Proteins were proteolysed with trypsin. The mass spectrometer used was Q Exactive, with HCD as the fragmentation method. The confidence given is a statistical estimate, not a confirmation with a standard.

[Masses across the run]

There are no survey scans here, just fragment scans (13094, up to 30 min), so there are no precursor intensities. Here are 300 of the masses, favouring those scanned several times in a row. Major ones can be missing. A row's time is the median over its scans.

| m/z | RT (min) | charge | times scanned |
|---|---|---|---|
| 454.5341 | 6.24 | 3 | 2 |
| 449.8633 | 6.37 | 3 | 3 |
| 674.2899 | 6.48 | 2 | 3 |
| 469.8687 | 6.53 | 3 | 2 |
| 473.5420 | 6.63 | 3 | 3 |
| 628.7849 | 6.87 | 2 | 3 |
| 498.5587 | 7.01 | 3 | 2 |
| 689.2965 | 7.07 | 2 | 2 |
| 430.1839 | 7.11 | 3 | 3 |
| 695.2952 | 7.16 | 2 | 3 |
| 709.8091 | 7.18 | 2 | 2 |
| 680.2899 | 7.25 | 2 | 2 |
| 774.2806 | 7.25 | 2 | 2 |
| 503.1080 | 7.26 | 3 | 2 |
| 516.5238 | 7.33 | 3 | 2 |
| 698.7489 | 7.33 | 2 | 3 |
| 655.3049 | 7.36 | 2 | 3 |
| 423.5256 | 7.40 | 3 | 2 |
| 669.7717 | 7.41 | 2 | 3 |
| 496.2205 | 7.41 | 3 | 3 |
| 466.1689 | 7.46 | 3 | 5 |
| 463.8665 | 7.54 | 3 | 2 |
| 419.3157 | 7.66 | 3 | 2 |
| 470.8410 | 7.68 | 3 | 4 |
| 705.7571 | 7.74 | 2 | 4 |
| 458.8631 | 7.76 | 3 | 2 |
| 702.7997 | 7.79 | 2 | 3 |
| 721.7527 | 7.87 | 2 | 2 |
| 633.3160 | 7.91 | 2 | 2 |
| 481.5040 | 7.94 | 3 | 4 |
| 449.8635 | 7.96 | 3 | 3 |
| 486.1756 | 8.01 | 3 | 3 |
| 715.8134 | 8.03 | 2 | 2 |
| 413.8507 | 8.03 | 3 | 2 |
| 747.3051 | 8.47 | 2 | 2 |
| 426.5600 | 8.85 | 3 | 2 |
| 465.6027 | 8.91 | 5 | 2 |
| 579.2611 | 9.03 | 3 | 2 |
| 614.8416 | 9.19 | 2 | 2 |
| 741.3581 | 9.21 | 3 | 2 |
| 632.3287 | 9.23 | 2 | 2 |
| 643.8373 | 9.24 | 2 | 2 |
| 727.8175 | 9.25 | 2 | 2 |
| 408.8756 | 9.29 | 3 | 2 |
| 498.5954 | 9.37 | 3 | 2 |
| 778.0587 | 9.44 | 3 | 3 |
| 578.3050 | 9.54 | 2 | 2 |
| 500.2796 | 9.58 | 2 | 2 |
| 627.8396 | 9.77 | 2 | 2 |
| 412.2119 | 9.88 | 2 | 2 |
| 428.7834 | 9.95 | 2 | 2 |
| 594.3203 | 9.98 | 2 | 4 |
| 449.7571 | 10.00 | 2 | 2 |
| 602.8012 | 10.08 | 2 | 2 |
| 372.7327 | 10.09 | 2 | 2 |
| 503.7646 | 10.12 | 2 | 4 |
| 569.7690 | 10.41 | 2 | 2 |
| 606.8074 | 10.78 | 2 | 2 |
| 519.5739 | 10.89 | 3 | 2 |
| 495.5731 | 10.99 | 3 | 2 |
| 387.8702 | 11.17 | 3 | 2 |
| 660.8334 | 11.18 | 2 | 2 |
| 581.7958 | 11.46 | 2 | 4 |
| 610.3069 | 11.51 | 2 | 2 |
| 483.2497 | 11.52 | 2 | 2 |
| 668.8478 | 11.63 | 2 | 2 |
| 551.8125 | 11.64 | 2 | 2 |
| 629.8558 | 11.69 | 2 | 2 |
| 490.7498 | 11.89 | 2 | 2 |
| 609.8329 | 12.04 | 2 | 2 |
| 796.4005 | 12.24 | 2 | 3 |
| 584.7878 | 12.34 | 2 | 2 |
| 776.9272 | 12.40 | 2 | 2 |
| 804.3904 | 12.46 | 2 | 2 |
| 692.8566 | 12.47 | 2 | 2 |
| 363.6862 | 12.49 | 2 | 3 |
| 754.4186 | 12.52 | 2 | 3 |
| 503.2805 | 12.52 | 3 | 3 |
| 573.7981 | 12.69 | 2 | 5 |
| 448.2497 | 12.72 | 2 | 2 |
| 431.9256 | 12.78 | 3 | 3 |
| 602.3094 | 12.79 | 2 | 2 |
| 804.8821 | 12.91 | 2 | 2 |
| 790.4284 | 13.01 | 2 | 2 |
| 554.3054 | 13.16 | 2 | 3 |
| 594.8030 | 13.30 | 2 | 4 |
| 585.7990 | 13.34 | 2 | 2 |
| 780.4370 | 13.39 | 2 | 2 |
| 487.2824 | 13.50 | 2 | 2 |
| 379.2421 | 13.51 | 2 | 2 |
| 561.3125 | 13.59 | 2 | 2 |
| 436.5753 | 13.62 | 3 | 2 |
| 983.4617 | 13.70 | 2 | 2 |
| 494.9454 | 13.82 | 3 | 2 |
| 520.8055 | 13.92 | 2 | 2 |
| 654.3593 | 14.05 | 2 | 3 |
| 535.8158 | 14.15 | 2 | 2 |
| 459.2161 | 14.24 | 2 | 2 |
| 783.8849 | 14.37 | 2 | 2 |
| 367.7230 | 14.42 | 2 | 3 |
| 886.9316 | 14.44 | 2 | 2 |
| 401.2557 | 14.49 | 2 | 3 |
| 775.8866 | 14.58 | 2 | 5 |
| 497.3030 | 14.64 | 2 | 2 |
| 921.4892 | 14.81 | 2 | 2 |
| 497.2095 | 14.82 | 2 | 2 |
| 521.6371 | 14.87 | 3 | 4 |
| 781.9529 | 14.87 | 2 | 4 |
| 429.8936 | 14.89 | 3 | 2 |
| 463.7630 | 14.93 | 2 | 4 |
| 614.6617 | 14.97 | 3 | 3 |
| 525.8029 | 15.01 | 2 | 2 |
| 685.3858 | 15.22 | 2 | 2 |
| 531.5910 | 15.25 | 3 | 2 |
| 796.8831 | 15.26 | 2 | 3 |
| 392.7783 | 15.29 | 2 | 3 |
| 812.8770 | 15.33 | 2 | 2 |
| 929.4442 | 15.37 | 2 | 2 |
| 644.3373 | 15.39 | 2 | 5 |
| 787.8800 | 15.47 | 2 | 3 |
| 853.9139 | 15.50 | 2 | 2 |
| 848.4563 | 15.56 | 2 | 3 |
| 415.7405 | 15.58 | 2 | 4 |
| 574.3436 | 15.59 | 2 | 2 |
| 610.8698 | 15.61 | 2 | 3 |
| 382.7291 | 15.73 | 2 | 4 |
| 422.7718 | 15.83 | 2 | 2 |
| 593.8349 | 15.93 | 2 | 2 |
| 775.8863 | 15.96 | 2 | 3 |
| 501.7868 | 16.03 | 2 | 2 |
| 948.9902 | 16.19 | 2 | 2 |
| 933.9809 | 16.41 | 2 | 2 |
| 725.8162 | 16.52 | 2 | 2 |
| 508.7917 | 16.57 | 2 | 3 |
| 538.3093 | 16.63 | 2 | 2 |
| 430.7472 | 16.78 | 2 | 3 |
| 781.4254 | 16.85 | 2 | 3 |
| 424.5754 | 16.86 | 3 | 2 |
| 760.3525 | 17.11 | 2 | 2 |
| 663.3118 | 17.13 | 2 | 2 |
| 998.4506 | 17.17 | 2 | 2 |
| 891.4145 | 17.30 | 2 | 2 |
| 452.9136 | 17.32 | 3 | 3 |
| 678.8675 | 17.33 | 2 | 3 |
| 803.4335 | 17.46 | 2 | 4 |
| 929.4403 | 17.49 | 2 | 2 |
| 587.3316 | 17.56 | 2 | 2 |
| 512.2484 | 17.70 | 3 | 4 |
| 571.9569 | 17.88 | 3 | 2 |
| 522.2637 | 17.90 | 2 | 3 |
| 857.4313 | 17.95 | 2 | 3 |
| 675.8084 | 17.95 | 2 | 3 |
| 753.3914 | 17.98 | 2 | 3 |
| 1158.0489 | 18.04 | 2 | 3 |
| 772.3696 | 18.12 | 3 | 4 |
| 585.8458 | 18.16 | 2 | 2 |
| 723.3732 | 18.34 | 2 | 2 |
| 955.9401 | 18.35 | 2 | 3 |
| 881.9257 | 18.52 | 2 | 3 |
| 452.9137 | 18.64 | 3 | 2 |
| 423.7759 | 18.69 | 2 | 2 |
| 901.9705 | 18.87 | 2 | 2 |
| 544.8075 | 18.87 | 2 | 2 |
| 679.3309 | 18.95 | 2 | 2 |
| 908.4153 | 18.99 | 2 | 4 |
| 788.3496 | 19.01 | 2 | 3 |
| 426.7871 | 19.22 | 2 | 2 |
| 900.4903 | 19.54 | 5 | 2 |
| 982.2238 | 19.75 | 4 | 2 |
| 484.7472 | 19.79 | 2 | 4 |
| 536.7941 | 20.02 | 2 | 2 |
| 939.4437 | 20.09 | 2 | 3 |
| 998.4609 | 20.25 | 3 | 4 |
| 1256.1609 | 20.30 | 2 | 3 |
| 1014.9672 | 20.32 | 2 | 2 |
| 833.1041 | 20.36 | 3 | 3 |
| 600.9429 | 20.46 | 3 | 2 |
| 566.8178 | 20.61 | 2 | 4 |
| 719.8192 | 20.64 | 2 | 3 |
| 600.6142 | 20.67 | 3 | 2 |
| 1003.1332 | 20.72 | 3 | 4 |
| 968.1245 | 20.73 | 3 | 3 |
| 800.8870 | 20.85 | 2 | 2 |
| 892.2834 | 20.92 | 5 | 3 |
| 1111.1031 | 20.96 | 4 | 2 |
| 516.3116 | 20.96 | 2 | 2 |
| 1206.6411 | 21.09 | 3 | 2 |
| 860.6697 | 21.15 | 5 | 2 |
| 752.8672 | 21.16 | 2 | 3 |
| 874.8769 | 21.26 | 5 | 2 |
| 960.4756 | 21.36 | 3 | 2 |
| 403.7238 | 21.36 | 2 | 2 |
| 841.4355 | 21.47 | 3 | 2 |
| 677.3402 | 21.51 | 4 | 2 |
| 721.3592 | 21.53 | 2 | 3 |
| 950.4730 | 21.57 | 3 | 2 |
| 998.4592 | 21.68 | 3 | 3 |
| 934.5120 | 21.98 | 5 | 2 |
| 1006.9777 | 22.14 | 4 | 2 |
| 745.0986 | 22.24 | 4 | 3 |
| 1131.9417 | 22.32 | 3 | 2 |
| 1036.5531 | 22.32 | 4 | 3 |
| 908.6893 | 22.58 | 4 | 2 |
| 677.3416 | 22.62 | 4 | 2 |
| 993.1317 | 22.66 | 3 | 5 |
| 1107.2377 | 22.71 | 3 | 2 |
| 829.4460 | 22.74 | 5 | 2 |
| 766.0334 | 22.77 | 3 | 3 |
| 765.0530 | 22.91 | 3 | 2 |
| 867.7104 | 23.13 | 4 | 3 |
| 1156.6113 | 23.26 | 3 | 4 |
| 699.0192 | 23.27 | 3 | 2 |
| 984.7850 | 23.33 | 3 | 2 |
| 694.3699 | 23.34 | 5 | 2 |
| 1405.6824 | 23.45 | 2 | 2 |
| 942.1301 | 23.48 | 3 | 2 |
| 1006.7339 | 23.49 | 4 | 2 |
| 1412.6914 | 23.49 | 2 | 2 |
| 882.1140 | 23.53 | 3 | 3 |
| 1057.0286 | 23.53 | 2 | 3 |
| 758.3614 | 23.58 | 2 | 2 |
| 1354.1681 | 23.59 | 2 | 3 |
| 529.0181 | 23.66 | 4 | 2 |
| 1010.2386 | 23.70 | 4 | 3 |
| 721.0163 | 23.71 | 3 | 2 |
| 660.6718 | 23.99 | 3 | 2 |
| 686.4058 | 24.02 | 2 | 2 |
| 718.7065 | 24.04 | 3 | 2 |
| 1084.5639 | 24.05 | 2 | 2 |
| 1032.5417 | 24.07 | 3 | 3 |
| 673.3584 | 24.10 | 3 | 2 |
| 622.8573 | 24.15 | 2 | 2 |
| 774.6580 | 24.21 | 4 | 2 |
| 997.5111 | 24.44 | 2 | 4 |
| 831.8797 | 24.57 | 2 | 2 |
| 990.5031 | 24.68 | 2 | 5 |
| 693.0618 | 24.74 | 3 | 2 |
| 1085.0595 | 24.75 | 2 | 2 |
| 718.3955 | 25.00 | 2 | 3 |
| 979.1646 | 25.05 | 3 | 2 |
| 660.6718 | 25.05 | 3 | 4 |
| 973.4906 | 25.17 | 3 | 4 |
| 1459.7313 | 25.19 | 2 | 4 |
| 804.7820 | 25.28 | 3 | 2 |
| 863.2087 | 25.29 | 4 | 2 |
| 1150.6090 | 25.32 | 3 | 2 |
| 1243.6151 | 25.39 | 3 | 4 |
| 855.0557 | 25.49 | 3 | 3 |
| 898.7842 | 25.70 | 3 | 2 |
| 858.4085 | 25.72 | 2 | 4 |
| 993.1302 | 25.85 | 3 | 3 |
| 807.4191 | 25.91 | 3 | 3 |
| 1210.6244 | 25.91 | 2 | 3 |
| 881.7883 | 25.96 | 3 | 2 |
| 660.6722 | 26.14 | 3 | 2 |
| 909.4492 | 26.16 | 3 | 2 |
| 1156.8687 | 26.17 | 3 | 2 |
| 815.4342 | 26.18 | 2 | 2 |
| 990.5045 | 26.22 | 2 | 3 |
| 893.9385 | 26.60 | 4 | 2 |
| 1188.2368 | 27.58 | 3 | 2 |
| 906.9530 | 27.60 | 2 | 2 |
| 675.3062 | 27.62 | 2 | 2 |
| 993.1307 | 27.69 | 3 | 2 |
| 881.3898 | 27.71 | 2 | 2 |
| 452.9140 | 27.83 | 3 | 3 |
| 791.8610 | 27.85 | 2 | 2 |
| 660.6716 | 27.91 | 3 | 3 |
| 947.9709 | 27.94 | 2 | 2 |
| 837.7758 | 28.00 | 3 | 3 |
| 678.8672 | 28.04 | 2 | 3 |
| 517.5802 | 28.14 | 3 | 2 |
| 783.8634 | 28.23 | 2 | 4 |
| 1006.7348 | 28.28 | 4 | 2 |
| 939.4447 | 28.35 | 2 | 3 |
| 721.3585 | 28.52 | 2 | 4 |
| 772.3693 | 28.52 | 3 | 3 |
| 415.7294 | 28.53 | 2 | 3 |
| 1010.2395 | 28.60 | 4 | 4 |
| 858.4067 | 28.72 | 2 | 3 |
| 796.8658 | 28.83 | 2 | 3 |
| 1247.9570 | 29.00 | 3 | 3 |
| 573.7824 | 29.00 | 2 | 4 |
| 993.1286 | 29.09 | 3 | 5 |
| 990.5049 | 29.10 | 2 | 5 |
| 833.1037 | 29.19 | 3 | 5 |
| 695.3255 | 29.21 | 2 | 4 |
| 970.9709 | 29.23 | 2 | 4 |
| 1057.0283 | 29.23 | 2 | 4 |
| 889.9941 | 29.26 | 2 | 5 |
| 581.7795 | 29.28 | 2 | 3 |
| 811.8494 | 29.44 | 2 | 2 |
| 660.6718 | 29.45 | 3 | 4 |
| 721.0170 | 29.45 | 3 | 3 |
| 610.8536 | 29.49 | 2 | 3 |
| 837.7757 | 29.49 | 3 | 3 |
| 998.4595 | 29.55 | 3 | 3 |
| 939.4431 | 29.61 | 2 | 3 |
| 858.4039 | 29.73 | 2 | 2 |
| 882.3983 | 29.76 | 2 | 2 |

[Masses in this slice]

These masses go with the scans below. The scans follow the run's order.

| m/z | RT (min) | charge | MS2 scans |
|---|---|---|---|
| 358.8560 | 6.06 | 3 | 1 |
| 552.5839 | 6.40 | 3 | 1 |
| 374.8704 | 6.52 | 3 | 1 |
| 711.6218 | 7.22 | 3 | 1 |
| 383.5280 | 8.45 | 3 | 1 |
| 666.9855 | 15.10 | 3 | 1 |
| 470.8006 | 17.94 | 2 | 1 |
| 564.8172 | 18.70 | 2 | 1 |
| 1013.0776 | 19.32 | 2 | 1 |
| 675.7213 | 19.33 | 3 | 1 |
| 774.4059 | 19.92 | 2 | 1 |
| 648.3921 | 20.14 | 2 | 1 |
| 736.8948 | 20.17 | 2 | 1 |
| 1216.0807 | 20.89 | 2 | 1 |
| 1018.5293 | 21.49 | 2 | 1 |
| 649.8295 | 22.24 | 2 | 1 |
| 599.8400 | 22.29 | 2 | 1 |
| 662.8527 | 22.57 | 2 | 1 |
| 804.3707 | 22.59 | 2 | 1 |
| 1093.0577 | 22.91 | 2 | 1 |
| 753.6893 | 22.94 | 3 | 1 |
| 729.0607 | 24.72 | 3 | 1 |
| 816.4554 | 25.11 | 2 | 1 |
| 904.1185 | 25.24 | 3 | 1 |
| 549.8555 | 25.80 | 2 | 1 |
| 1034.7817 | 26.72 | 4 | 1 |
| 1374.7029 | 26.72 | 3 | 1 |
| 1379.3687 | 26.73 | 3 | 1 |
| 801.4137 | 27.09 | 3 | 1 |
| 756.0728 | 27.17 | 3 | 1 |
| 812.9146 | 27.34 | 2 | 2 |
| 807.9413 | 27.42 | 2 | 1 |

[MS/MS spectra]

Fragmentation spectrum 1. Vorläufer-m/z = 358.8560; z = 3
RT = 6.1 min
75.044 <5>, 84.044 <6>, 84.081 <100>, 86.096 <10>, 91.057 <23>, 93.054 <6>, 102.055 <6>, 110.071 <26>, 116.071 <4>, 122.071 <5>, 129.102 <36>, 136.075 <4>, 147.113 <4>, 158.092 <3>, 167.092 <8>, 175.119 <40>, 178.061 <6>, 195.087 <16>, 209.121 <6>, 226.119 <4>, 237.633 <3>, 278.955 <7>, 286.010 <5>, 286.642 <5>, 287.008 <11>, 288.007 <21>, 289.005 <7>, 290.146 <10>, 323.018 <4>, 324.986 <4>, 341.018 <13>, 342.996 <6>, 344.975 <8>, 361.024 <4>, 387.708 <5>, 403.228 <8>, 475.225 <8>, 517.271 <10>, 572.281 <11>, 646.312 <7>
Plausible peptides:
#1 KGDKENLDR: very high
Assigned peaks: 84.044 (immonium E-H2O), 84.081 (immonium K-NH3), 86.096 (immonium L/I), 102.055 (immonium E), 158.092 (y1-NH3), 175.119 (y1), 290.146 (y2), 387.708 (y6^2+), 403.228 (y3), 517.271 (y4), 646.312 (y5)

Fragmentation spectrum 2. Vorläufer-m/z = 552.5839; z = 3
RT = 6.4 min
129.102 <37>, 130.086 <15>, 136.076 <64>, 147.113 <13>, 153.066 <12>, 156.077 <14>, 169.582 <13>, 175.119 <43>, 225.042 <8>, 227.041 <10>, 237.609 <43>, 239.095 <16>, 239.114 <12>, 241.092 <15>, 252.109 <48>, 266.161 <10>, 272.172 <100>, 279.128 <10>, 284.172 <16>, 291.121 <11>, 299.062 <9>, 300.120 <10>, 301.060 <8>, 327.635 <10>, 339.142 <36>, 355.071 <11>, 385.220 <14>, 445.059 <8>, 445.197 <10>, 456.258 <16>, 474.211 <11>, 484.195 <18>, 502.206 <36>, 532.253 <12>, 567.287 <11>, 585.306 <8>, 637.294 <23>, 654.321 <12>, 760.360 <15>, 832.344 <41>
Plausible peptides: no reliable match

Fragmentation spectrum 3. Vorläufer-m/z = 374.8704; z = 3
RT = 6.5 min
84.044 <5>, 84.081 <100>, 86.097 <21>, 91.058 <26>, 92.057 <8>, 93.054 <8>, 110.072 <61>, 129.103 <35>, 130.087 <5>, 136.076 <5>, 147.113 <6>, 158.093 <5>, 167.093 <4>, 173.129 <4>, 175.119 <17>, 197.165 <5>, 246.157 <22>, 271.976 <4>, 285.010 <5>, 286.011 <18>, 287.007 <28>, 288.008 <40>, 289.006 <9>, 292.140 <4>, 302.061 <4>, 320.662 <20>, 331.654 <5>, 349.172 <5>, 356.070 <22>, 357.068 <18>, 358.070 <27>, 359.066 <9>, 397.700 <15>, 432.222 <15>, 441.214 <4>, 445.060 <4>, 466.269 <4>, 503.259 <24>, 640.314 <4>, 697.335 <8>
Plausible peptides:
#1 KLSPGHAGEAR: very high
Assigned peaks: 84.044 (immonium E-H2O), 84.081 (immonium K-NH3), 86.097 (immonium L/I), 110.072 (immonium H), 158.093 (y1-NH3), 175.119 (y1), 246.157 (y2), 292.140 (internal PGH), 320.662 (y6^2+), 349.172 (y7^2+), 397.700 (y8^2+), 432.222 (y4), 441.214 (y9^2+), 466.269 (b5-NH3), 503.259 (y5), 640.314 (y6), 697.335 (y7)

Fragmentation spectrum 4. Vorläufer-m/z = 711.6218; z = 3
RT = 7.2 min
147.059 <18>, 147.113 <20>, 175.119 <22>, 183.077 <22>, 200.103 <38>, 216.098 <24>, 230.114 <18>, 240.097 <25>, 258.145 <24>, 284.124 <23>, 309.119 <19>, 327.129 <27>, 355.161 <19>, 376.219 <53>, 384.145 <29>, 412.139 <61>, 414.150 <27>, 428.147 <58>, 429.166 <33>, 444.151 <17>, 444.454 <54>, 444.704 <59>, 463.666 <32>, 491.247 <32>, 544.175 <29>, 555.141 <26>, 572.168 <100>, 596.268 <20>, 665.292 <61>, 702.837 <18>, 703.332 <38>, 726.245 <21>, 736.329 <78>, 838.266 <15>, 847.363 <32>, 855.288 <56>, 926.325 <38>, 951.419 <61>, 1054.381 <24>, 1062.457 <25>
Plausible peptides:
#1 C[Carbamidomethyl]GGHC[Carbamidomethyl]PGEAQQSQAC[Propionamide]DTQK: high
Assigned peaks: 147.113 (y1), 200.103 (internal AQ), 216.098 (internal QS), 230.114 (internal TQ), 258.145 (y2-NH3), 284.124 (internal PGE), 355.161 (internal PGEA), 376.219 (y3), 384.145 (a4), 412.139 (b4), 428.147 (b8^2+), 444.151 (internal C[Carbamidomethyl]PGE), 463.666 (b9^2+), 491.247 (y4), 544.175 (a5), 572.168 (b5), 665.292 (y5), 726.245 (b7), 736.329 (y6), 847.363 (y7-NH3), 855.288 (b8), 926.325 (b9), 951.419 (y8), 1054.381 (b10), 1062.457 (y9-NH3)

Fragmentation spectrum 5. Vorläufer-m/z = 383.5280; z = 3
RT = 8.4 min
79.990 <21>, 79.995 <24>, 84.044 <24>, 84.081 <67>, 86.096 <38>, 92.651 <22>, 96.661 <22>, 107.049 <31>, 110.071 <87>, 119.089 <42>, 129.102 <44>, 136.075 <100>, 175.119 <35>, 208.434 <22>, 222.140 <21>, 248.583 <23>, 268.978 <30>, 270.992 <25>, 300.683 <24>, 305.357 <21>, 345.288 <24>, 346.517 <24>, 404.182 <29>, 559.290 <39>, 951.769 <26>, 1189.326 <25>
Plausible peptides: not identified

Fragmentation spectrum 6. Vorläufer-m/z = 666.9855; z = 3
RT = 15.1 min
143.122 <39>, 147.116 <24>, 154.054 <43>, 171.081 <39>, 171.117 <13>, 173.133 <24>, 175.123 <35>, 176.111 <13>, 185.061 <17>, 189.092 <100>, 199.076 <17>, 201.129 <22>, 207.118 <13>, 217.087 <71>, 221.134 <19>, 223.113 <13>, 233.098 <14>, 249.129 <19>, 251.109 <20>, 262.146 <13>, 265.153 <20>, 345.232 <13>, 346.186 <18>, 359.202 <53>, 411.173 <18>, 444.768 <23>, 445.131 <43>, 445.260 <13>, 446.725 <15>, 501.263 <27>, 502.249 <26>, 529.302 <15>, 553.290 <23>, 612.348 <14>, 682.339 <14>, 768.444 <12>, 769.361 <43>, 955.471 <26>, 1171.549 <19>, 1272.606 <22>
Plausible peptides: unidentified

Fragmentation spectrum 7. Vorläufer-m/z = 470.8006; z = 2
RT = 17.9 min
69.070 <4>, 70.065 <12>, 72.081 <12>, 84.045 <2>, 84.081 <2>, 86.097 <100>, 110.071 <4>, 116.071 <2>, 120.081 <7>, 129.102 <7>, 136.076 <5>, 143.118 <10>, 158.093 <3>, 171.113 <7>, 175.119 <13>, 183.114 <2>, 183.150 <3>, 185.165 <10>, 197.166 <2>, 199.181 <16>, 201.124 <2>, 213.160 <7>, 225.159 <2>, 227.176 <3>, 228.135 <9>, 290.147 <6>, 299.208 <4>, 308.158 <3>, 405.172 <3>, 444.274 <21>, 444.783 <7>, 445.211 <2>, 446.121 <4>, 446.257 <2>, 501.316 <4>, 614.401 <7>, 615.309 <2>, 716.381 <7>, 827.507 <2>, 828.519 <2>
Plausible peptides:
#1 IGGVLNIVR: very high
Assigned peaks: 72.081 (immonium V), 86.097 (immonium L/I), 143.118 (a2), 158.093 (y1-NH3), 171.113 (b2), 175.119 (y1), 185.165 (internal VL-CO), 213.160 (internal VL), 228.135 (b3), 501.316 (y4), 614.401 (y5), 827.507 (y8)

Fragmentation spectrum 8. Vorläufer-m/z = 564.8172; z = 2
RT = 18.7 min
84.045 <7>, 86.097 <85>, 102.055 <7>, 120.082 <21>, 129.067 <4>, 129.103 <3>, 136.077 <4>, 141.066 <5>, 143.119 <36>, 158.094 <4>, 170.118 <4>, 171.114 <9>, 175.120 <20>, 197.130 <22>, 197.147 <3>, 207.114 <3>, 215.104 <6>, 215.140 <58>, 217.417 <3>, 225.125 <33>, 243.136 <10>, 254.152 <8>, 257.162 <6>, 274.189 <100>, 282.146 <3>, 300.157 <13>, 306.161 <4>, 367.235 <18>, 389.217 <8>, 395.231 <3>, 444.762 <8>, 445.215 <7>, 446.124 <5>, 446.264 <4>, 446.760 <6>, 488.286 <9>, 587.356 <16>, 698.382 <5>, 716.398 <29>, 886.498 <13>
Plausible peptides:
#1 ELGIEVVDVR: very high
Assigned peaks: 84.045 (immonium E-H2O), 86.097 (immonium L/I), 102.055 (a1), 143.119 (internal LG-CO), 158.094 (y1-NH3), 171.114 (internal LG), 175.120 (y1), 215.104 (internal VD), 215.140 (a2), 225.125 (b2-H2O), 243.136 (b2), 257.162 (y2-NH3), 274.189 (y2), 282.146 (b3-H2O), 300.157 (b3), 389.217 (y3), 395.231 (b4-H2O), 488.286 (y4), 587.356 (y5), 698.382 (y6-H2O), 716.398 (y6), 886.498 (y8)

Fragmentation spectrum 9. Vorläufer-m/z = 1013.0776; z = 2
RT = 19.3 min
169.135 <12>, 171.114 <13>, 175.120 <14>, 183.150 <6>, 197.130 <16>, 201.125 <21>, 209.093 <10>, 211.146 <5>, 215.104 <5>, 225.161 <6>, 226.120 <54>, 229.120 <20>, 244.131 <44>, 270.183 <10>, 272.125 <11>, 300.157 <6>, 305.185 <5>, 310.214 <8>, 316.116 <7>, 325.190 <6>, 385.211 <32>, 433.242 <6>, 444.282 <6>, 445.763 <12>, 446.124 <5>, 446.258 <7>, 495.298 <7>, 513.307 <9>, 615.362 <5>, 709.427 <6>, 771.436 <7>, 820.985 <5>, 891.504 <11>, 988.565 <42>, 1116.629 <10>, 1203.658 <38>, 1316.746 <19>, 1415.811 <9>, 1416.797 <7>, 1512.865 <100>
Plausible peptides:
#1 LGVDKPVISQPLYNIVNR: very high
Assigned peaks: 169.135 (internal PV-CO), 171.114 (b2), 175.120 (y1), 183.150 (internal PL-CO), 197.130 (internal PV), 201.125 (internal IS), 211.146 (internal PL), 215.104 (internal VD), 226.120 (internal QP), 244.131 (internal DK), 270.183 (b3), 272.125 (internal GVD), 310.214 (internal PVI), 385.211 (b4), 495.298 (b5-H2O), 513.307 (b5), 615.362 (y5), 709.427 (b7), 820.985 (y14^2+), 891.504 (y7), 988.565 (y8), 1116.629 (y9), 1203.658 (y10), 1316.746 (y11), 1415.811 (y12), 1512.865 (y13)

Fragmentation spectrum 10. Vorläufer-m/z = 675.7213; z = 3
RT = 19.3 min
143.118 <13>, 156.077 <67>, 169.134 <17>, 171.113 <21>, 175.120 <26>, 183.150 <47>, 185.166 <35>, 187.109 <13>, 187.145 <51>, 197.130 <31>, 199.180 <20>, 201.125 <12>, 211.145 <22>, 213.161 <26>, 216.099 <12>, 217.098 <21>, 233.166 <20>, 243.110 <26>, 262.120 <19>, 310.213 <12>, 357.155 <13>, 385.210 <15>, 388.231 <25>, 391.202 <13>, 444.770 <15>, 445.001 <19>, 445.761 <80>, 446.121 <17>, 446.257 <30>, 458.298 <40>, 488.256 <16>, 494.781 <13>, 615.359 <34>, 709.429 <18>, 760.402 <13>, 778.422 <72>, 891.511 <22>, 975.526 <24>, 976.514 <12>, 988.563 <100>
The same neutral mass as scan 9, at another charge and at about the same time. Shared peaks include scan 9's b2, b4, b7, y1, y5, y7 and y8.
Plausible peptides:
#1 LGVDKPVISQPLYNIVNR: very high
Assigned peaks: 143.118 (a2), 171.113 (b2), 175.120 (y1), 310.213 (internal PVI), 385.210 (b4), 388.231 (y3), 446.257 (y7^2+), 494.781 (y8^2+), 615.359 (y5), 709.429 (b7), 778.422 (y6), 891.511 (y7), 988.563 (y8)

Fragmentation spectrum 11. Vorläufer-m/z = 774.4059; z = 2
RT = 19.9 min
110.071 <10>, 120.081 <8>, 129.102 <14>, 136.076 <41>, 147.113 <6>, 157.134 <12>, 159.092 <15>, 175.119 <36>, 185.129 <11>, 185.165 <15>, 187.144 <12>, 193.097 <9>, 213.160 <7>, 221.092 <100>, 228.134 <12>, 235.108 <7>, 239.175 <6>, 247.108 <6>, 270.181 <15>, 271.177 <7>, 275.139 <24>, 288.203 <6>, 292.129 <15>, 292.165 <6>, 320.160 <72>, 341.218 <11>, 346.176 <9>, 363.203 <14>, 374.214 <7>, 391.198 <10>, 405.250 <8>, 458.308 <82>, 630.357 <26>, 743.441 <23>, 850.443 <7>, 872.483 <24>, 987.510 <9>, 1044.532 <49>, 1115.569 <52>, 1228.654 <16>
Plausible peptides: no reliable match

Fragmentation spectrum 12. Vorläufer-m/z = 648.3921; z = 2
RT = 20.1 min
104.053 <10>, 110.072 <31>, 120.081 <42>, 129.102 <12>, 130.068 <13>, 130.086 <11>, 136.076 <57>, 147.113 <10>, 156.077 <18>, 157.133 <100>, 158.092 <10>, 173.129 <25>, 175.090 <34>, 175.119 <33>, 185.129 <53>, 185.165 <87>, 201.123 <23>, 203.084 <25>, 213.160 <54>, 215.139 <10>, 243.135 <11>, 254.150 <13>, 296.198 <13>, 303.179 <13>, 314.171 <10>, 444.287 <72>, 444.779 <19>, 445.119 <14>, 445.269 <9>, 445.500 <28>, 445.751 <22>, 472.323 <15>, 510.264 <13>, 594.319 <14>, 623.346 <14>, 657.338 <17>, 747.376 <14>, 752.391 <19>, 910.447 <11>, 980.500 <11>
Plausible peptides:
#1 VLVTLLHEMIK: high
Assigned peaks: 104.053 (immonium M), 110.072 (immonium H), 129.102 (y1-H2O), 130.086 (y1-NH3), 147.113 (y1), 185.165 (a2), 213.160 (b2), 657.338 (y5)

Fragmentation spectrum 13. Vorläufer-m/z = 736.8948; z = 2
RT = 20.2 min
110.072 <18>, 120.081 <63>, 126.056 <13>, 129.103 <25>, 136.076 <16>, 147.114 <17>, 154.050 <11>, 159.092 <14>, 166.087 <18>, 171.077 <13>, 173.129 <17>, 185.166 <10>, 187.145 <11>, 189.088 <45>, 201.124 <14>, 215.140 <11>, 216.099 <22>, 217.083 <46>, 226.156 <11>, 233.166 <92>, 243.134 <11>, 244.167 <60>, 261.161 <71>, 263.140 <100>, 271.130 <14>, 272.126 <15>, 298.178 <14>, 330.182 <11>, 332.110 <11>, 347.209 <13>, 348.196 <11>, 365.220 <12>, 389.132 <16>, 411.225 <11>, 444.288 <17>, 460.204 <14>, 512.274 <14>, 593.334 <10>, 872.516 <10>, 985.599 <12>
Plausible peptides:
#1 SEDGVLDVTLTVPK: very high
Assigned peaks: 129.103 (y1-H2O), 147.114 (y1), 189.088 (a2), 217.083 (b2), 226.156 (y2-H2O), 244.167 (y2), 272.126 (internal DGV), 298.178 (internal TVP), 332.110 (b3), 389.132 (b4), 444.288 (y4), 872.516 (y8), 985.599 (y9)

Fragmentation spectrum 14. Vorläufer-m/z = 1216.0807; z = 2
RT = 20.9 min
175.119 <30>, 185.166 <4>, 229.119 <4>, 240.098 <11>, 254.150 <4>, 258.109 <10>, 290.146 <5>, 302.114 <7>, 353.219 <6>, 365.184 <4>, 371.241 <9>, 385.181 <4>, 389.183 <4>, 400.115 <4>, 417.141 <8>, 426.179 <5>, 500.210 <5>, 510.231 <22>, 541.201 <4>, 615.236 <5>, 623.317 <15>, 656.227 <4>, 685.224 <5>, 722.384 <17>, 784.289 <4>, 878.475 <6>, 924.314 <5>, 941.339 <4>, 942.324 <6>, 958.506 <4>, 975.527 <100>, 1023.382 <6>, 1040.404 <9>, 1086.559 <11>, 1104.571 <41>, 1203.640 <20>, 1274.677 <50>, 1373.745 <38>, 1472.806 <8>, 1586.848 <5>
Plausible peptides:
#1 EQWDDGNNVVAVEPGVVIGYDR: very high
Assigned peaks: 175.119 (y1), 229.119 (internal VE), 240.098 (b2-H2O), 254.150 (internal PGV), 258.109 (b2), 290.146 (y2), 302.114 (internal WD), 353.219 (internal PGVV), 385.181 (internal GNNV), 417.141 (internal WDD), 426.179 (b3-H2O), 510.231 (y4), 541.201 (b4-H2O), 623.317 (y5), 656.227 (b5-H2O), 722.384 (y6), 878.475 (y8), 941.339 (b8-H2O), 942.324 (b8-NH3), 958.506 (y9-NH3), 975.527 (y9), 1040.404 (b9-H2O), 1086.559 (y10-H2O), 1104.571 (y10), 1203.640 (y11), 1274.677 (y12), 1373.745 (y13), 1472.806 (y14), 1586.848 (y15)

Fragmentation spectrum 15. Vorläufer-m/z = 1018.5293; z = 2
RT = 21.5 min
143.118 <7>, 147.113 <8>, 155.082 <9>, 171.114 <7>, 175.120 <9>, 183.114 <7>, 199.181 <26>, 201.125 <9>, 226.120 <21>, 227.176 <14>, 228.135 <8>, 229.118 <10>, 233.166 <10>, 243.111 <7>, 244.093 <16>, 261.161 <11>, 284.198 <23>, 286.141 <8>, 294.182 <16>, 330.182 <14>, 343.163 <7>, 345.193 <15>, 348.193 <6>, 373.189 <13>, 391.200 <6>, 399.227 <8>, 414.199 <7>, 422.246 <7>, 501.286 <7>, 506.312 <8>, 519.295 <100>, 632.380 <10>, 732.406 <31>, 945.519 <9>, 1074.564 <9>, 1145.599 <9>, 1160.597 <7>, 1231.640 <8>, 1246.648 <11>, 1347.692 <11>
Plausible peptides:
#1 IFSVNQTTAENVPELFAR: very high
Assigned peaks: 175.120 (y1), 233.166 (a2), 261.161 (b2), 330.182 (b3-H2O), 343.163 (internal ENV), 348.193 (b3), 414.199 (internal AENV), 506.312 (y4), 732.406 (y6), 945.519 (y8), 1074.564 (y9), 1145.599 (y10), 1246.648 (y11), 1347.692 (y12)

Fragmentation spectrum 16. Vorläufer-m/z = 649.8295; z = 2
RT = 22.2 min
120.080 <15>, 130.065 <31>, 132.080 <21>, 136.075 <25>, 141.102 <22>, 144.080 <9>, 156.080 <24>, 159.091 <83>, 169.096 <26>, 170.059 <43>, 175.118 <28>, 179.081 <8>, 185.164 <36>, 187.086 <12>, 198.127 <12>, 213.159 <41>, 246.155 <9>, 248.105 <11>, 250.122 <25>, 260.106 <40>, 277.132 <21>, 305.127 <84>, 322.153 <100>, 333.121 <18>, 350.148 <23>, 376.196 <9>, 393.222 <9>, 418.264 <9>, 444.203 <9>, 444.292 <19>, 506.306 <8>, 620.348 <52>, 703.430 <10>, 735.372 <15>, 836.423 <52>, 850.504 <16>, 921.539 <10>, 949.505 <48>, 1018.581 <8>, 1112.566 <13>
Plausible peptides:
#1 WYITDNLFAR: very high
Assigned peaks: 120.080 (immonium F), 136.075 (immonium Y), 159.091 (immonium W), 175.118 (y1), 246.155 (y2), 322.153 (a2), 350.148 (b2), 376.196 (y3-NH3), 393.222 (y3), 506.306 (y4), 620.348 (y5), 735.372 (y6), 836.423 (y7), 949.505 (y8), 1112.566 (y9)

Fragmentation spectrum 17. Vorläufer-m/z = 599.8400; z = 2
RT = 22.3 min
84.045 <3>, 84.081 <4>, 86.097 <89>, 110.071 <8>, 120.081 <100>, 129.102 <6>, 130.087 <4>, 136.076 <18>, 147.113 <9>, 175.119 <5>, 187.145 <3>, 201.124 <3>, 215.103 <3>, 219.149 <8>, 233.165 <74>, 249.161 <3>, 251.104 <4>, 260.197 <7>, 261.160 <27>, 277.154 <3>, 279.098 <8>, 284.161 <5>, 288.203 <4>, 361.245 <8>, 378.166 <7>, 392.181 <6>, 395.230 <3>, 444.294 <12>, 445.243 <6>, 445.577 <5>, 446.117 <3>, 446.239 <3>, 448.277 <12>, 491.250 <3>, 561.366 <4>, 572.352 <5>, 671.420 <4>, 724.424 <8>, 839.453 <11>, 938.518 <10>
Plausible peptides:
#1 LFVDYLSTLK: very high
Assigned peaks: 84.081 (immonium K-NH3), 86.097 (immonium L/I), 120.081 (immonium F), 129.102 (y1-H2O), 130.087 (y1-NH3), 136.076 (immonium Y), 147.113 (y1), 201.124 (internal LS), 215.103 (internal VD), 233.165 (a2), 249.161 (internal YL-CO), 251.104 (internal DY-CO), 260.197 (y2), 261.160 (b2), 277.154 (internal YL), 279.098 (internal DY), 361.245 (y3), 378.166 (internal VDY), 392.181 (internal DYL), 448.277 (y4), 491.250 (internal VDYL), 561.366 (y5), 724.424 (y6), 839.453 (y7), 938.518 (y8)

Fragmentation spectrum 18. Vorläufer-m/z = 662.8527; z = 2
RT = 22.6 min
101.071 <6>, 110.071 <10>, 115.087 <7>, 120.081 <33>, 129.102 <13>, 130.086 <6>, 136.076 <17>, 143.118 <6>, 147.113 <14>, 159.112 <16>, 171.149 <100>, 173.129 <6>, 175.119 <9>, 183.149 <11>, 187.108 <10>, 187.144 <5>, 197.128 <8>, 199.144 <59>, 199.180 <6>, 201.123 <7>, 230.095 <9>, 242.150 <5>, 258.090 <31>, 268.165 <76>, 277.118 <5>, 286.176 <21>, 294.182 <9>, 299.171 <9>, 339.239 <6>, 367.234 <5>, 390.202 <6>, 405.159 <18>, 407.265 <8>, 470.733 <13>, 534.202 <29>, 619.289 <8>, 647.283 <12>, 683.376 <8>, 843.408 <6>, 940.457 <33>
Plausible peptides:
#1 VVSVPC[Carbamidomethyl]FELFK: very high
Assigned peaks: 120.081 (immonium F), 129.102 (y1-H2O), 130.086 (y1-NH3), 147.113 (y1), 159.112 (internal VS-CO), 171.149 (a2), 187.108 (internal VS), 197.128 (internal VP), 199.144 (b2), 230.095 (internal PC[Carbamidomethyl]-CO), 258.090 (internal PC[Carbamidomethyl]), 268.165 (b3-H2O), 277.118 (internal FE), 286.176 (b3), 294.182 (y2), 367.234 (b4-H2O), 390.202 (internal FEL), 405.159 (internal PC[Carbamidomethyl]F), 407.265 (y3), 470.733 (y7^2+), 534.202 (internal PC[Carbamidomethyl]FE), 647.283 (internal PC[Carbamidomethyl]FEL), 683.376 (y5), 843.408 (y6), 940.457 (y7)

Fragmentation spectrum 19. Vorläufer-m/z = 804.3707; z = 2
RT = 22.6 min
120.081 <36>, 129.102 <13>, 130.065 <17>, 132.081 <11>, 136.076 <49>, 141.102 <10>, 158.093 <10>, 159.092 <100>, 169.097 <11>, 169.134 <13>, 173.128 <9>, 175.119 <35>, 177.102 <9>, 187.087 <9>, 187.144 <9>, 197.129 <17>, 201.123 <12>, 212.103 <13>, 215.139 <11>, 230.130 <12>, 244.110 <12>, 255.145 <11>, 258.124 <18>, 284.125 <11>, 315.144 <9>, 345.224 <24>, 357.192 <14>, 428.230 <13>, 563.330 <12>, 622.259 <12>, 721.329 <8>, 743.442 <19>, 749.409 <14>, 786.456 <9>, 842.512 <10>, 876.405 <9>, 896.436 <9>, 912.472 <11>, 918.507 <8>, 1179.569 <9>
Plausible peptides:
#1 WALTEMGMMPDGIR: low
Assigned peaks: 158.093 (y1-NH3), 159.092 (immonium W), 175.119 (y1), 230.130 (a2), 258.124 (b2), 345.224 (y3), 876.405 (y8)

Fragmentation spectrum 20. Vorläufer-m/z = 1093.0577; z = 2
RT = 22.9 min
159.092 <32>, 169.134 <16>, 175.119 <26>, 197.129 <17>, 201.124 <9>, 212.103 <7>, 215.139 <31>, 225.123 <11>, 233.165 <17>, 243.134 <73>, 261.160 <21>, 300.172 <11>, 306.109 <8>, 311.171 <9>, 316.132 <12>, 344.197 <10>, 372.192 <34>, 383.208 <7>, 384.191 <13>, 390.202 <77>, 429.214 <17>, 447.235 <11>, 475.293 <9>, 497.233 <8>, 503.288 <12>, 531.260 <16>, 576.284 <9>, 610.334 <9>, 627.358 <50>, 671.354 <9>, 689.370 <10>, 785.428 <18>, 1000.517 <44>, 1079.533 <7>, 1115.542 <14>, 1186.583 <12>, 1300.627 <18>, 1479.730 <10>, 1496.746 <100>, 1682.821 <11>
Plausible peptides:
#1 ELFLWPVNADSQGTPQQVR: very high
Assigned peaks: 159.092 (immonium W), 169.134 (internal PV-CO), 175.119 (y1), 197.129 (internal PV), 215.139 (a2), 225.123 (b2-H2O), 233.165 (internal LF-CO), 243.134 (b2), 261.160 (internal LF), 300.172 (internal LW), 311.171 (internal PVN), 372.192 (b3-H2O), 383.208 (internal WPV), 384.191 (internal QGTP), 390.202 (b3), 475.293 (a4), 497.233 (internal PVNAD), 503.288 (b4), 610.334 (y5-NH3), 627.358 (y5), 671.354 (b5-H2O), 689.370 (b5), 785.428 (y7), 1000.517 (y9), 1115.542 (y10), 1186.583 (y11), 1300.627 (y12), 1479.730 (y14-NH3), 1496.746 (y14), 1682.821 (y15)

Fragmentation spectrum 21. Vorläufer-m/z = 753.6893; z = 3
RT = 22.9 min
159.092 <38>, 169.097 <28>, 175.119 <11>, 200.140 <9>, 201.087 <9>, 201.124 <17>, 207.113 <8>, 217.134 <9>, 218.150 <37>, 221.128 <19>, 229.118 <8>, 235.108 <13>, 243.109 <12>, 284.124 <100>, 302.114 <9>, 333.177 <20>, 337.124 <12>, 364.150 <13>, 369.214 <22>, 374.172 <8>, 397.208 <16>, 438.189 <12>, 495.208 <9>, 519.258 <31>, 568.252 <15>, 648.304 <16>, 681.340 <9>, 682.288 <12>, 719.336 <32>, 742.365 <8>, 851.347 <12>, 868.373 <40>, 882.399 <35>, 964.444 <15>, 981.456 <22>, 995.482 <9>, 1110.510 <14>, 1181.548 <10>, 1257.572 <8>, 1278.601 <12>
Plausible peptides:
#1 WNHGPFEIPADIYAEWDAK: very high
Assigned peaks: 159.092 (immonium W), 169.097 (internal PA), 200.140 (y2-H2O), 201.087 (internal AE), 201.124 (y2-NH3), 207.113 (internal YA-CO), 218.150 (y2), 229.118 (internal DI), 235.108 (internal YA), 284.124 (internal PAD), 302.114 (internal WD), 333.177 (y3), 364.150 (internal YAE), 374.172 (internal PFE), 397.208 (internal IPAD), 438.189 (b3), 495.208 (b4), 519.258 (y4), 648.304 (y5), 719.336 (y6), 851.347 (b7-NH3), 868.373 (b7), 882.399 (y7), 981.456 (b8), 995.482 (y8), 1110.510 (y9), 1181.548 (y10), 1278.601 (y11)

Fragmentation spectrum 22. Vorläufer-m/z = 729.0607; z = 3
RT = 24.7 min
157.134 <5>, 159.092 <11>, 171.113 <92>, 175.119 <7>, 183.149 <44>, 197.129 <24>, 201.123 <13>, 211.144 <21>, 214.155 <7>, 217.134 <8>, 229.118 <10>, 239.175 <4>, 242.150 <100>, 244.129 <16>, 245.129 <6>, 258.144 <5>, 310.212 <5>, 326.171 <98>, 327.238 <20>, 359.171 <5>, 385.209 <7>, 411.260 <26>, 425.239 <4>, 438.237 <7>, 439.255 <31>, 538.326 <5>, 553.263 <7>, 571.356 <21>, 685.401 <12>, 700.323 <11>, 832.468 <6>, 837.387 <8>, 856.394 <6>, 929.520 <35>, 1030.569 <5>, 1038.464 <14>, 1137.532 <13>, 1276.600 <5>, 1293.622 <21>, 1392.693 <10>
Plausible peptides:
#1 IGALPIDIVGVVSNHFDYQK: very high
Assigned peaks: 171.113 (b2), 214.155 (a3), 242.150 (b3), 258.144 (y2-NH3), 326.171 (internal PID), 385.209 (internal DIVG), 438.237 (y3), 439.255 (internal LPID), 538.326 (internal PIDIV), 553.263 (y4), 837.387 (y6), 1038.464 (y8), 1137.532 (y9), 1276.600 (y11-NH3), 1293.622 (y11), 1392.693 (y12)

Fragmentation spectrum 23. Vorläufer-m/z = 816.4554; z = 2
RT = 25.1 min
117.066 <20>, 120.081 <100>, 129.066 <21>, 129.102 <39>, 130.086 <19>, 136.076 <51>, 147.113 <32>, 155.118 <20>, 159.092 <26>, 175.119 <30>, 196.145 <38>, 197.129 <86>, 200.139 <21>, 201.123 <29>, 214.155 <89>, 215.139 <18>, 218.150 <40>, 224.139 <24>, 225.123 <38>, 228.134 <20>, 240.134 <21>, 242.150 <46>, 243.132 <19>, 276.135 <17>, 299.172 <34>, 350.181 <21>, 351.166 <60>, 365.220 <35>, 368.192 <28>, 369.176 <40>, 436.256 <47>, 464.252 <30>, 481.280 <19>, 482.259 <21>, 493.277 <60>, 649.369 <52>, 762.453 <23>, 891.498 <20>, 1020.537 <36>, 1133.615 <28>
Plausible peptides:
#1 QLGSIIEELGVGAFAK: very high
Assigned peaks: 120.081 (immonium F), 129.066 (internal GA), 129.102 (y1-H2O), 130.086 (y1-NH3), 147.113 (y1), 200.139 (y2-H2O), 201.123 (y2-NH3), 214.155 (a2), 215.139 (internal IE-CO), 218.150 (y2), 224.139 (b2-H2O), 225.123 (b2-NH3), 228.134 (internal VGA), 242.150 (b2), 243.132 (internal IE), 276.135 (internal GAF), 299.172 (b3), 365.220 (y3), 368.192 (b4-H2O), 369.176 (b4-NH3), 436.256 (y4), 481.280 (b5-H2O), 482.259 (b5-NH3), 493.277 (y5), 649.369 (y7), 762.453 (y8), 891.498 (y9), 1020.537 (y10), 1133.615 (y11)

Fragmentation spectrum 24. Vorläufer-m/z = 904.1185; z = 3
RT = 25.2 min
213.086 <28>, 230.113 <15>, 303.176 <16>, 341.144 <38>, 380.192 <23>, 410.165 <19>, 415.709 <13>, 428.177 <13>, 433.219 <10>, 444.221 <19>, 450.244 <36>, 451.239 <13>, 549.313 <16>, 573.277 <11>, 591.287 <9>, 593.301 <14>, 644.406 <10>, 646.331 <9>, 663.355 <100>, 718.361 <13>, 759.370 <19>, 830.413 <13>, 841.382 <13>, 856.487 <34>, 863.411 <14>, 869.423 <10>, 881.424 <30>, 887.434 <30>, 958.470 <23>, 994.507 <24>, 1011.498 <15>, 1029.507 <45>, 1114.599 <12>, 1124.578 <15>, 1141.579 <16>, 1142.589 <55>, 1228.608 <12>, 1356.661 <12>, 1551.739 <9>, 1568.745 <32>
Plausible peptides:
#1 MALSC[Carbamidomethyl]TLN[Deamidated]RYLLLMAQEHLEFR: low
#2 MALSC[Carbamidomethyl]TLNRYLLLMAQEHLEFR at M+1: very low
Assigned peaks (top candidate): 415.709 (y6^2+), 433.219 (y3-H2O), 830.413 (y6), 958.470 (y7), 1011.498 (y8-H2O), 1029.507 (y8)

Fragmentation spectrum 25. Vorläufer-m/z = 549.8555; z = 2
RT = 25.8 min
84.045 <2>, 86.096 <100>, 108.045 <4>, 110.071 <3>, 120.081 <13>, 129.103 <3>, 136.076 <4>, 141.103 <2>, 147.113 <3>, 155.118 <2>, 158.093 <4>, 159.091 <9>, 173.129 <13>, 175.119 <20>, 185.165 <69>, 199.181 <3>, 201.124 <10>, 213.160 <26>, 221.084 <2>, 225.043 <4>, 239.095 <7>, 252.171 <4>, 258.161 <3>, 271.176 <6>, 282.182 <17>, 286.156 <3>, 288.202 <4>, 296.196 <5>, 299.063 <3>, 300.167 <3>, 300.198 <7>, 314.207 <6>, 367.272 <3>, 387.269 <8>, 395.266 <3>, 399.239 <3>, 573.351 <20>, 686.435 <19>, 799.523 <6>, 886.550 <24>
Plausible peptides:
#1 VLSIIWVLR: very high
Assigned peaks: 86.096 (immonium L/I), 158.093 (y1-NH3), 159.091 (immonium W), 173.129 (internal LS-CO), 175.119 (y1), 185.165 (a2), 201.124 (internal LS), 213.160 (b2), 258.161 (internal WV-CO), 271.176 (y2-NH3), 282.182 (b3-H2O), 286.156 (internal WV), 288.202 (y2), 296.196 (internal LSI-H2O), 314.207 (internal LSI), 387.269 (y3), 395.266 (b4-H2O), 399.239 (internal IWV), 573.351 (y4), 686.435 (y5), 799.523 (y6), 886.550 (y7)

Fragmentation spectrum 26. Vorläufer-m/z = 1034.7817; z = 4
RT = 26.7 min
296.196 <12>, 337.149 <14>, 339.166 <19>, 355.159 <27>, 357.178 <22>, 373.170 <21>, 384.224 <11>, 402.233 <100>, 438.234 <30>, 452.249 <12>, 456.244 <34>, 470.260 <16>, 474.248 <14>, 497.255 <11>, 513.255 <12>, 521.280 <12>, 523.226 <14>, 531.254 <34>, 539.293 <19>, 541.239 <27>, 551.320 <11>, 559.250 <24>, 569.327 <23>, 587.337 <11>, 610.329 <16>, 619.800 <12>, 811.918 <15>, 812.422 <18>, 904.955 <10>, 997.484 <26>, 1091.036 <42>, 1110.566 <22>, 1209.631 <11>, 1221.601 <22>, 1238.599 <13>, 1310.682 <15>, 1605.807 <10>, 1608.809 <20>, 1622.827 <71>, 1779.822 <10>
Plausible peptides:
#1 TVSSVLQSGFYSLSSLVTVPSSTWPSQTVIC[Propionamide]NVAHPASK: low
Assigned peaks: 357.178 (b4-H2O), 373.170 (internal PSST), 384.224 (y4-H2O), 402.233 (y4), 456.244 (b5-H2O), 521.280 (y5-H2O), 539.293 (y5), 559.250 (internal PSSTW), 569.327 (b6-H2O), 587.337 (b6), 610.329 (y6), 811.918 (y15^2+), 812.422 (y15^2+ iso1), 904.955 (y16^2+), 997.484 (y9), 1091.036 (y20^2+), 1110.566 (y10), 1209.631 (y11), 1238.599 (b12-H2O), 1310.682 (y12), 1605.807 (y15-NH3), 1622.827 (y15)

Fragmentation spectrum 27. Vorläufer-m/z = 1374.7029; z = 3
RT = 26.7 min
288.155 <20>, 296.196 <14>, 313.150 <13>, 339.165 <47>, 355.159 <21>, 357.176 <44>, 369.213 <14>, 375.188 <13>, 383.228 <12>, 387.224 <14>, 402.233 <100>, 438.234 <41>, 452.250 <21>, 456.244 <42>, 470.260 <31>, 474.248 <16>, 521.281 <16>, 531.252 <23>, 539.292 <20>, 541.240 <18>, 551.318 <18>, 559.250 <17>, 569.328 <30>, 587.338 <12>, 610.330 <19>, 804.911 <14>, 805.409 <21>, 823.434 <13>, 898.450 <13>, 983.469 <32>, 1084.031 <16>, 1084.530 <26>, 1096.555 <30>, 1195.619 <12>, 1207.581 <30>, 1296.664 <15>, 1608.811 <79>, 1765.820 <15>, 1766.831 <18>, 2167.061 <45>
Plausible peptides:
#1 TVSSVLQSGFYSLSSLVTVPSSTWPSQTVIC[Carbamidomethyl]NVAHPASK: high
Assigned peaks: 288.155 (b3), 313.150 (internal PSQ), 357.176 (b4-H2O), 375.188 (b4), 387.224 (internal SSVL), 402.233 (y4), 456.244 (b5-H2O), 474.248 (b5), 521.281 (y5-H2O), 539.292 (y5), 559.250 (internal PSSTW), 569.328 (b6-H2O), 587.338 (b6), 610.330 (y6), 804.911 (y15^2+), 805.409 (y15^2+ iso1), 823.434 (y8), 983.469 (y9), 1084.031 (y20^2+), 1084.530 (y20^2+ iso1), 1096.555 (y10), 1195.619 (y11), 1296.664 (y12), 1608.811 (y15), 2167.061 (y20)

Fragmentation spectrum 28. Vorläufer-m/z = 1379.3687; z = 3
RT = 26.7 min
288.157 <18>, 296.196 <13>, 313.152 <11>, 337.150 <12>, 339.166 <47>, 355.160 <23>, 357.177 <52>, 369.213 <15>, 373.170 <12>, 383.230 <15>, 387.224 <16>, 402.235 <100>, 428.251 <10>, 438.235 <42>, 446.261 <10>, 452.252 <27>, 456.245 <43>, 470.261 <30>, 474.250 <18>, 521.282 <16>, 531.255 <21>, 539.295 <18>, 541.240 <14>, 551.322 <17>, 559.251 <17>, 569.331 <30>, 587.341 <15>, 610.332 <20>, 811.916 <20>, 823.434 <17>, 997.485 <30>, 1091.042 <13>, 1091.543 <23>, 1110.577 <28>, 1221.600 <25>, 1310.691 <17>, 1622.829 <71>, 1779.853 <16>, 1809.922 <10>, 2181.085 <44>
Plausible peptides:
#1 TVSSVLQSGFYSLSSLVTVPSSTWPSQTVIC[Propionamide]NVAHPASK: low
Assigned peaks: 288.157 (b3), 313.152 (internal PSQ), 357.177 (b4-H2O), 373.170 (internal PSST), 387.224 (internal SSVL), 402.235 (y4), 428.251 (internal SVLQ), 446.261 (a5), 456.245 (b5-H2O), 474.250 (b5), 521.282 (y5-H2O), 539.295 (y5), 559.251 (internal PSSTW), 569.331 (b6-H2O), 587.341 (b6), 610.332 (y6), 811.916 (y15^2+), 823.434 (y8), 997.485 (y9), 1091.042 (y20^2+), 1091.543 (y20^2+ iso1), 1110.577 (y10), 1310.691 (y12), 1622.829 (y15), 2181.085 (y20)

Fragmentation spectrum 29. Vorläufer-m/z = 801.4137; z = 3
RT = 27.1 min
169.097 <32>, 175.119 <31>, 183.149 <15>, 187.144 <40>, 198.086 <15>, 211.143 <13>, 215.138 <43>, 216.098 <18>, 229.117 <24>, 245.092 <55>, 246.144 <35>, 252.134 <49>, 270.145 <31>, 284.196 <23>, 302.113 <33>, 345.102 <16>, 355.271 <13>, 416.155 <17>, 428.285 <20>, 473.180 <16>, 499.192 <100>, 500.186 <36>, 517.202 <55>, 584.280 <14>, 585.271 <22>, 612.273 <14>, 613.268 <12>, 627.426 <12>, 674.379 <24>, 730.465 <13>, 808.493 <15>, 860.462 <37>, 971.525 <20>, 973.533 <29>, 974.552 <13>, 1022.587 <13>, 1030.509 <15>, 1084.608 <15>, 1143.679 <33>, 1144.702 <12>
Plausible peptides:
#1 IGIVPASDTGAVEM[Oxidation]ALWSLLGER at M+1: low
Assigned peaks: 175.119 (y1), 284.196 (b3), 674.379 (y6), 860.462 (y7)

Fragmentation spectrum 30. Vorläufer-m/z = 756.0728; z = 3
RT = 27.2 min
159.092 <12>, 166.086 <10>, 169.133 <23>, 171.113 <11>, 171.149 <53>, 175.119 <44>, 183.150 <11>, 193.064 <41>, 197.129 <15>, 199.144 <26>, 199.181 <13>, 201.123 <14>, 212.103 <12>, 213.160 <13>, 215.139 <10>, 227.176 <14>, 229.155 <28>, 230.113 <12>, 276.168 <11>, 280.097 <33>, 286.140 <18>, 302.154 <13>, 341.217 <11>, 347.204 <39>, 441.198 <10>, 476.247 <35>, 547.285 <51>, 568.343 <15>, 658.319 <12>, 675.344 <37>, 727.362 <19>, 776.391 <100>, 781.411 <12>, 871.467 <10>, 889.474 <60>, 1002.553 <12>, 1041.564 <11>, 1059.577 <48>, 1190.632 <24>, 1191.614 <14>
Plausible peptides:
#1 VVTDNGIVYLMGLLTQAEATR at M+2: very high
Assigned peaks: 171.113 (internal GI), 171.149 (a2), 175.119 (y1), 197.129 (internal LT-H2O), 199.144 (b2), 199.181 (internal LL-CO), 201.123 (internal VT), 213.160 (internal IV), 215.139 (internal LT), 227.176 (internal LL), 230.113 (y4-NH3^2+), 276.168 (y2), 302.154 (internal LMG), 347.204 (y3), 476.247 (y4), 547.285 (y5), 658.319 (y6-NH3), 675.344 (y6), 776.391 (y7), 781.411 (b8-NH3), 871.467 (y8-H2O), 889.474 (y8), 1002.553 (y9), 1041.564 (y10-H2O), 1059.577 (y10), 1190.632 (y11)

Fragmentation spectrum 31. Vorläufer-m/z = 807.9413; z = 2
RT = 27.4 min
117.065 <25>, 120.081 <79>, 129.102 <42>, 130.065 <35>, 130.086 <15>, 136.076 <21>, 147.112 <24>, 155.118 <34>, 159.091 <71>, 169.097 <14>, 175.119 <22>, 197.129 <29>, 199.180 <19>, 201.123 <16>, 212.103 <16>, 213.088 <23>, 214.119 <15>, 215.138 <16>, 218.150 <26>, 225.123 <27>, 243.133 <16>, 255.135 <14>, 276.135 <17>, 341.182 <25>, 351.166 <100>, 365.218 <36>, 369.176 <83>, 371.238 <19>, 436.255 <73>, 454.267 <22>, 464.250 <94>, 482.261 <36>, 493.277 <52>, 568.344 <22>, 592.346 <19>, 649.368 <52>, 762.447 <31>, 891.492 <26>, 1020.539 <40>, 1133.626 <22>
Relative to scan 23, the neutral mass is about 17.03 Da lighter. The peaks in common include that scan's y3, y4, y5, y7, y8, y9, y10 and y11. Shifted by that mass: that scan's b2 to 225.123.
Plausible peptides:
#1 [Gln->pyro-Glu]-QLGSIIEELGVGAFAK: very high
Assigned peaks: 120.081 (immonium F), 129.102 (y1-H2O), 130.086 (y1-NH3), 147.112 (y1), 197.129 (a2), 201.123 (y2-NH3), 214.119 (internal GVG), 215.138 (internal IE-CO), 218.150 (y2), 225.123 (b2), 243.133 (internal IE), 276.135 (internal GAF), 341.182 (a4), 351.166 (b4-H2O), 365.218 (y3), 369.176 (b4), 436.255 (y4), 454.267 (a5), 464.250 (b5-H2O), 482.261 (b5), 493.277 (y5), 592.346 (y6), 649.368 (y7), 762.447 (y8), 891.492 (y9), 1020.539 (y10), 1133.626 (y11)

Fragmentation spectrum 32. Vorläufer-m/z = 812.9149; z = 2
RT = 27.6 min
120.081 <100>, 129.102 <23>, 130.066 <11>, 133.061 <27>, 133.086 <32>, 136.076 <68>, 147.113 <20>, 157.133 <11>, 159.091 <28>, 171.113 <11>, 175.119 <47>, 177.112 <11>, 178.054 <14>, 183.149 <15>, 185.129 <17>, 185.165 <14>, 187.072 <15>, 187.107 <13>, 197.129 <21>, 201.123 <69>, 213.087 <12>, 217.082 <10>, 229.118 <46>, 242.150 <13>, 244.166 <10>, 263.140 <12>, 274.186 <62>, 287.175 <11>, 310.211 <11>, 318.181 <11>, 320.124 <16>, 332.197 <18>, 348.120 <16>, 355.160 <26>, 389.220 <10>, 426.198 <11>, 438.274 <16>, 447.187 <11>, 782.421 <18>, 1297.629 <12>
Plausible peptides:
#1 DLVSEALDVFFDVR: high
Assigned peaks: 120.081 (immonium F), 175.119 (y1), 201.123 (a2), 229.118 (b2), 274.186 (y2), 389.220 (y3), 782.421 (y6), 1297.629 (y11)

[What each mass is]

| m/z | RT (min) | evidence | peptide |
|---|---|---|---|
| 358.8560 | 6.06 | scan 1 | KGDKENLDR |
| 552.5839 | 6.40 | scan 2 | unknown |
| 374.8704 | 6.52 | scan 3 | KLSPGHAGEAR |
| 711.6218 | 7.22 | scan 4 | C[Carbamidomethyl]GGHC[Carbamidomethyl]PGEAQQSQAC[Propionamide]DTQK |
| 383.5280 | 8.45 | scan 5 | unknown |
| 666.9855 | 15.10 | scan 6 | unknown |
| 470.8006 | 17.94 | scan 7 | IGGVLNIVR |
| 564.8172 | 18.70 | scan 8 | ELGIEVVDVR |
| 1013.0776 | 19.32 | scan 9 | LGVDKPVISQPLYNIVNR |
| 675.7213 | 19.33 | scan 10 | LGVDKPVISQPLYNIVNR |
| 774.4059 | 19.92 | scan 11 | unknown |
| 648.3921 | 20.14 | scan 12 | VLVTLLHEMIK |
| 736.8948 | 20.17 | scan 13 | SEDGVLDVTLTVPK |
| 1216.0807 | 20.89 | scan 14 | EQWDDGNNVVAVEPGVVIGYDR |
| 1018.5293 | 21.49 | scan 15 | IFSVNQTTAENVPELFAR |
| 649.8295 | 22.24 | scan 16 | WYITDNLFAR |
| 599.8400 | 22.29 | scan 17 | LFVDYLSTLK |
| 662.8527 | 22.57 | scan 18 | VVSVPC[Carbamidomethyl]FELFK |
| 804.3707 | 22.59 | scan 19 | WALTEMGMMPDGIR (uncertain) |
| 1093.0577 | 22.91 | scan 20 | ELFLWPVNADSQGTPQQVR |
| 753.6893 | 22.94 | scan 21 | WNHGPFEIPADIYAEWDAK |
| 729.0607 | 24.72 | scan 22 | IGALPIDIVGVVSNHFDYQK |
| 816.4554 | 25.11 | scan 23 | QLGSIIEELGVGAFAK |
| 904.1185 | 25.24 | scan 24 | MALSC[Carbamidomethyl]TLN[Deamidated]RYLLLMAQEHLEFR (uncertain) |
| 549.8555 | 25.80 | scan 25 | VLSIIWVLR |
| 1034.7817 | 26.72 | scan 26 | TVSSVLQSGFYSLSSLVTVPSSTWPSQTVIC[Propionamide]NVAHPASK (only a guess) |
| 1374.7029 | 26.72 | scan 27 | TVSSVLQSGFYSLSSLVTVPSSTWPSQTVIC[Carbamidomethyl]NVAHPASK |
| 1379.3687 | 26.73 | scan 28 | TVSSVLQSGFYSLSSLVTVPSSTWPSQTVIC[Propionamide]NVAHPASK (only a guess) |
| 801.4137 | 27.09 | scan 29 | IGIVPASDTGAVEM[Oxidation]ALWSLLGER at M+1 (uncertain) |
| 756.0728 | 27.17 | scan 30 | VVTDNGIVYLMGLLTQAEATR at M+2 |
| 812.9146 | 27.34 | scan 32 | DLVSEALDVFFDVR |
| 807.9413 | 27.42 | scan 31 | [Gln->pyro-Glu]-QLGSIIEELGVGAFAK |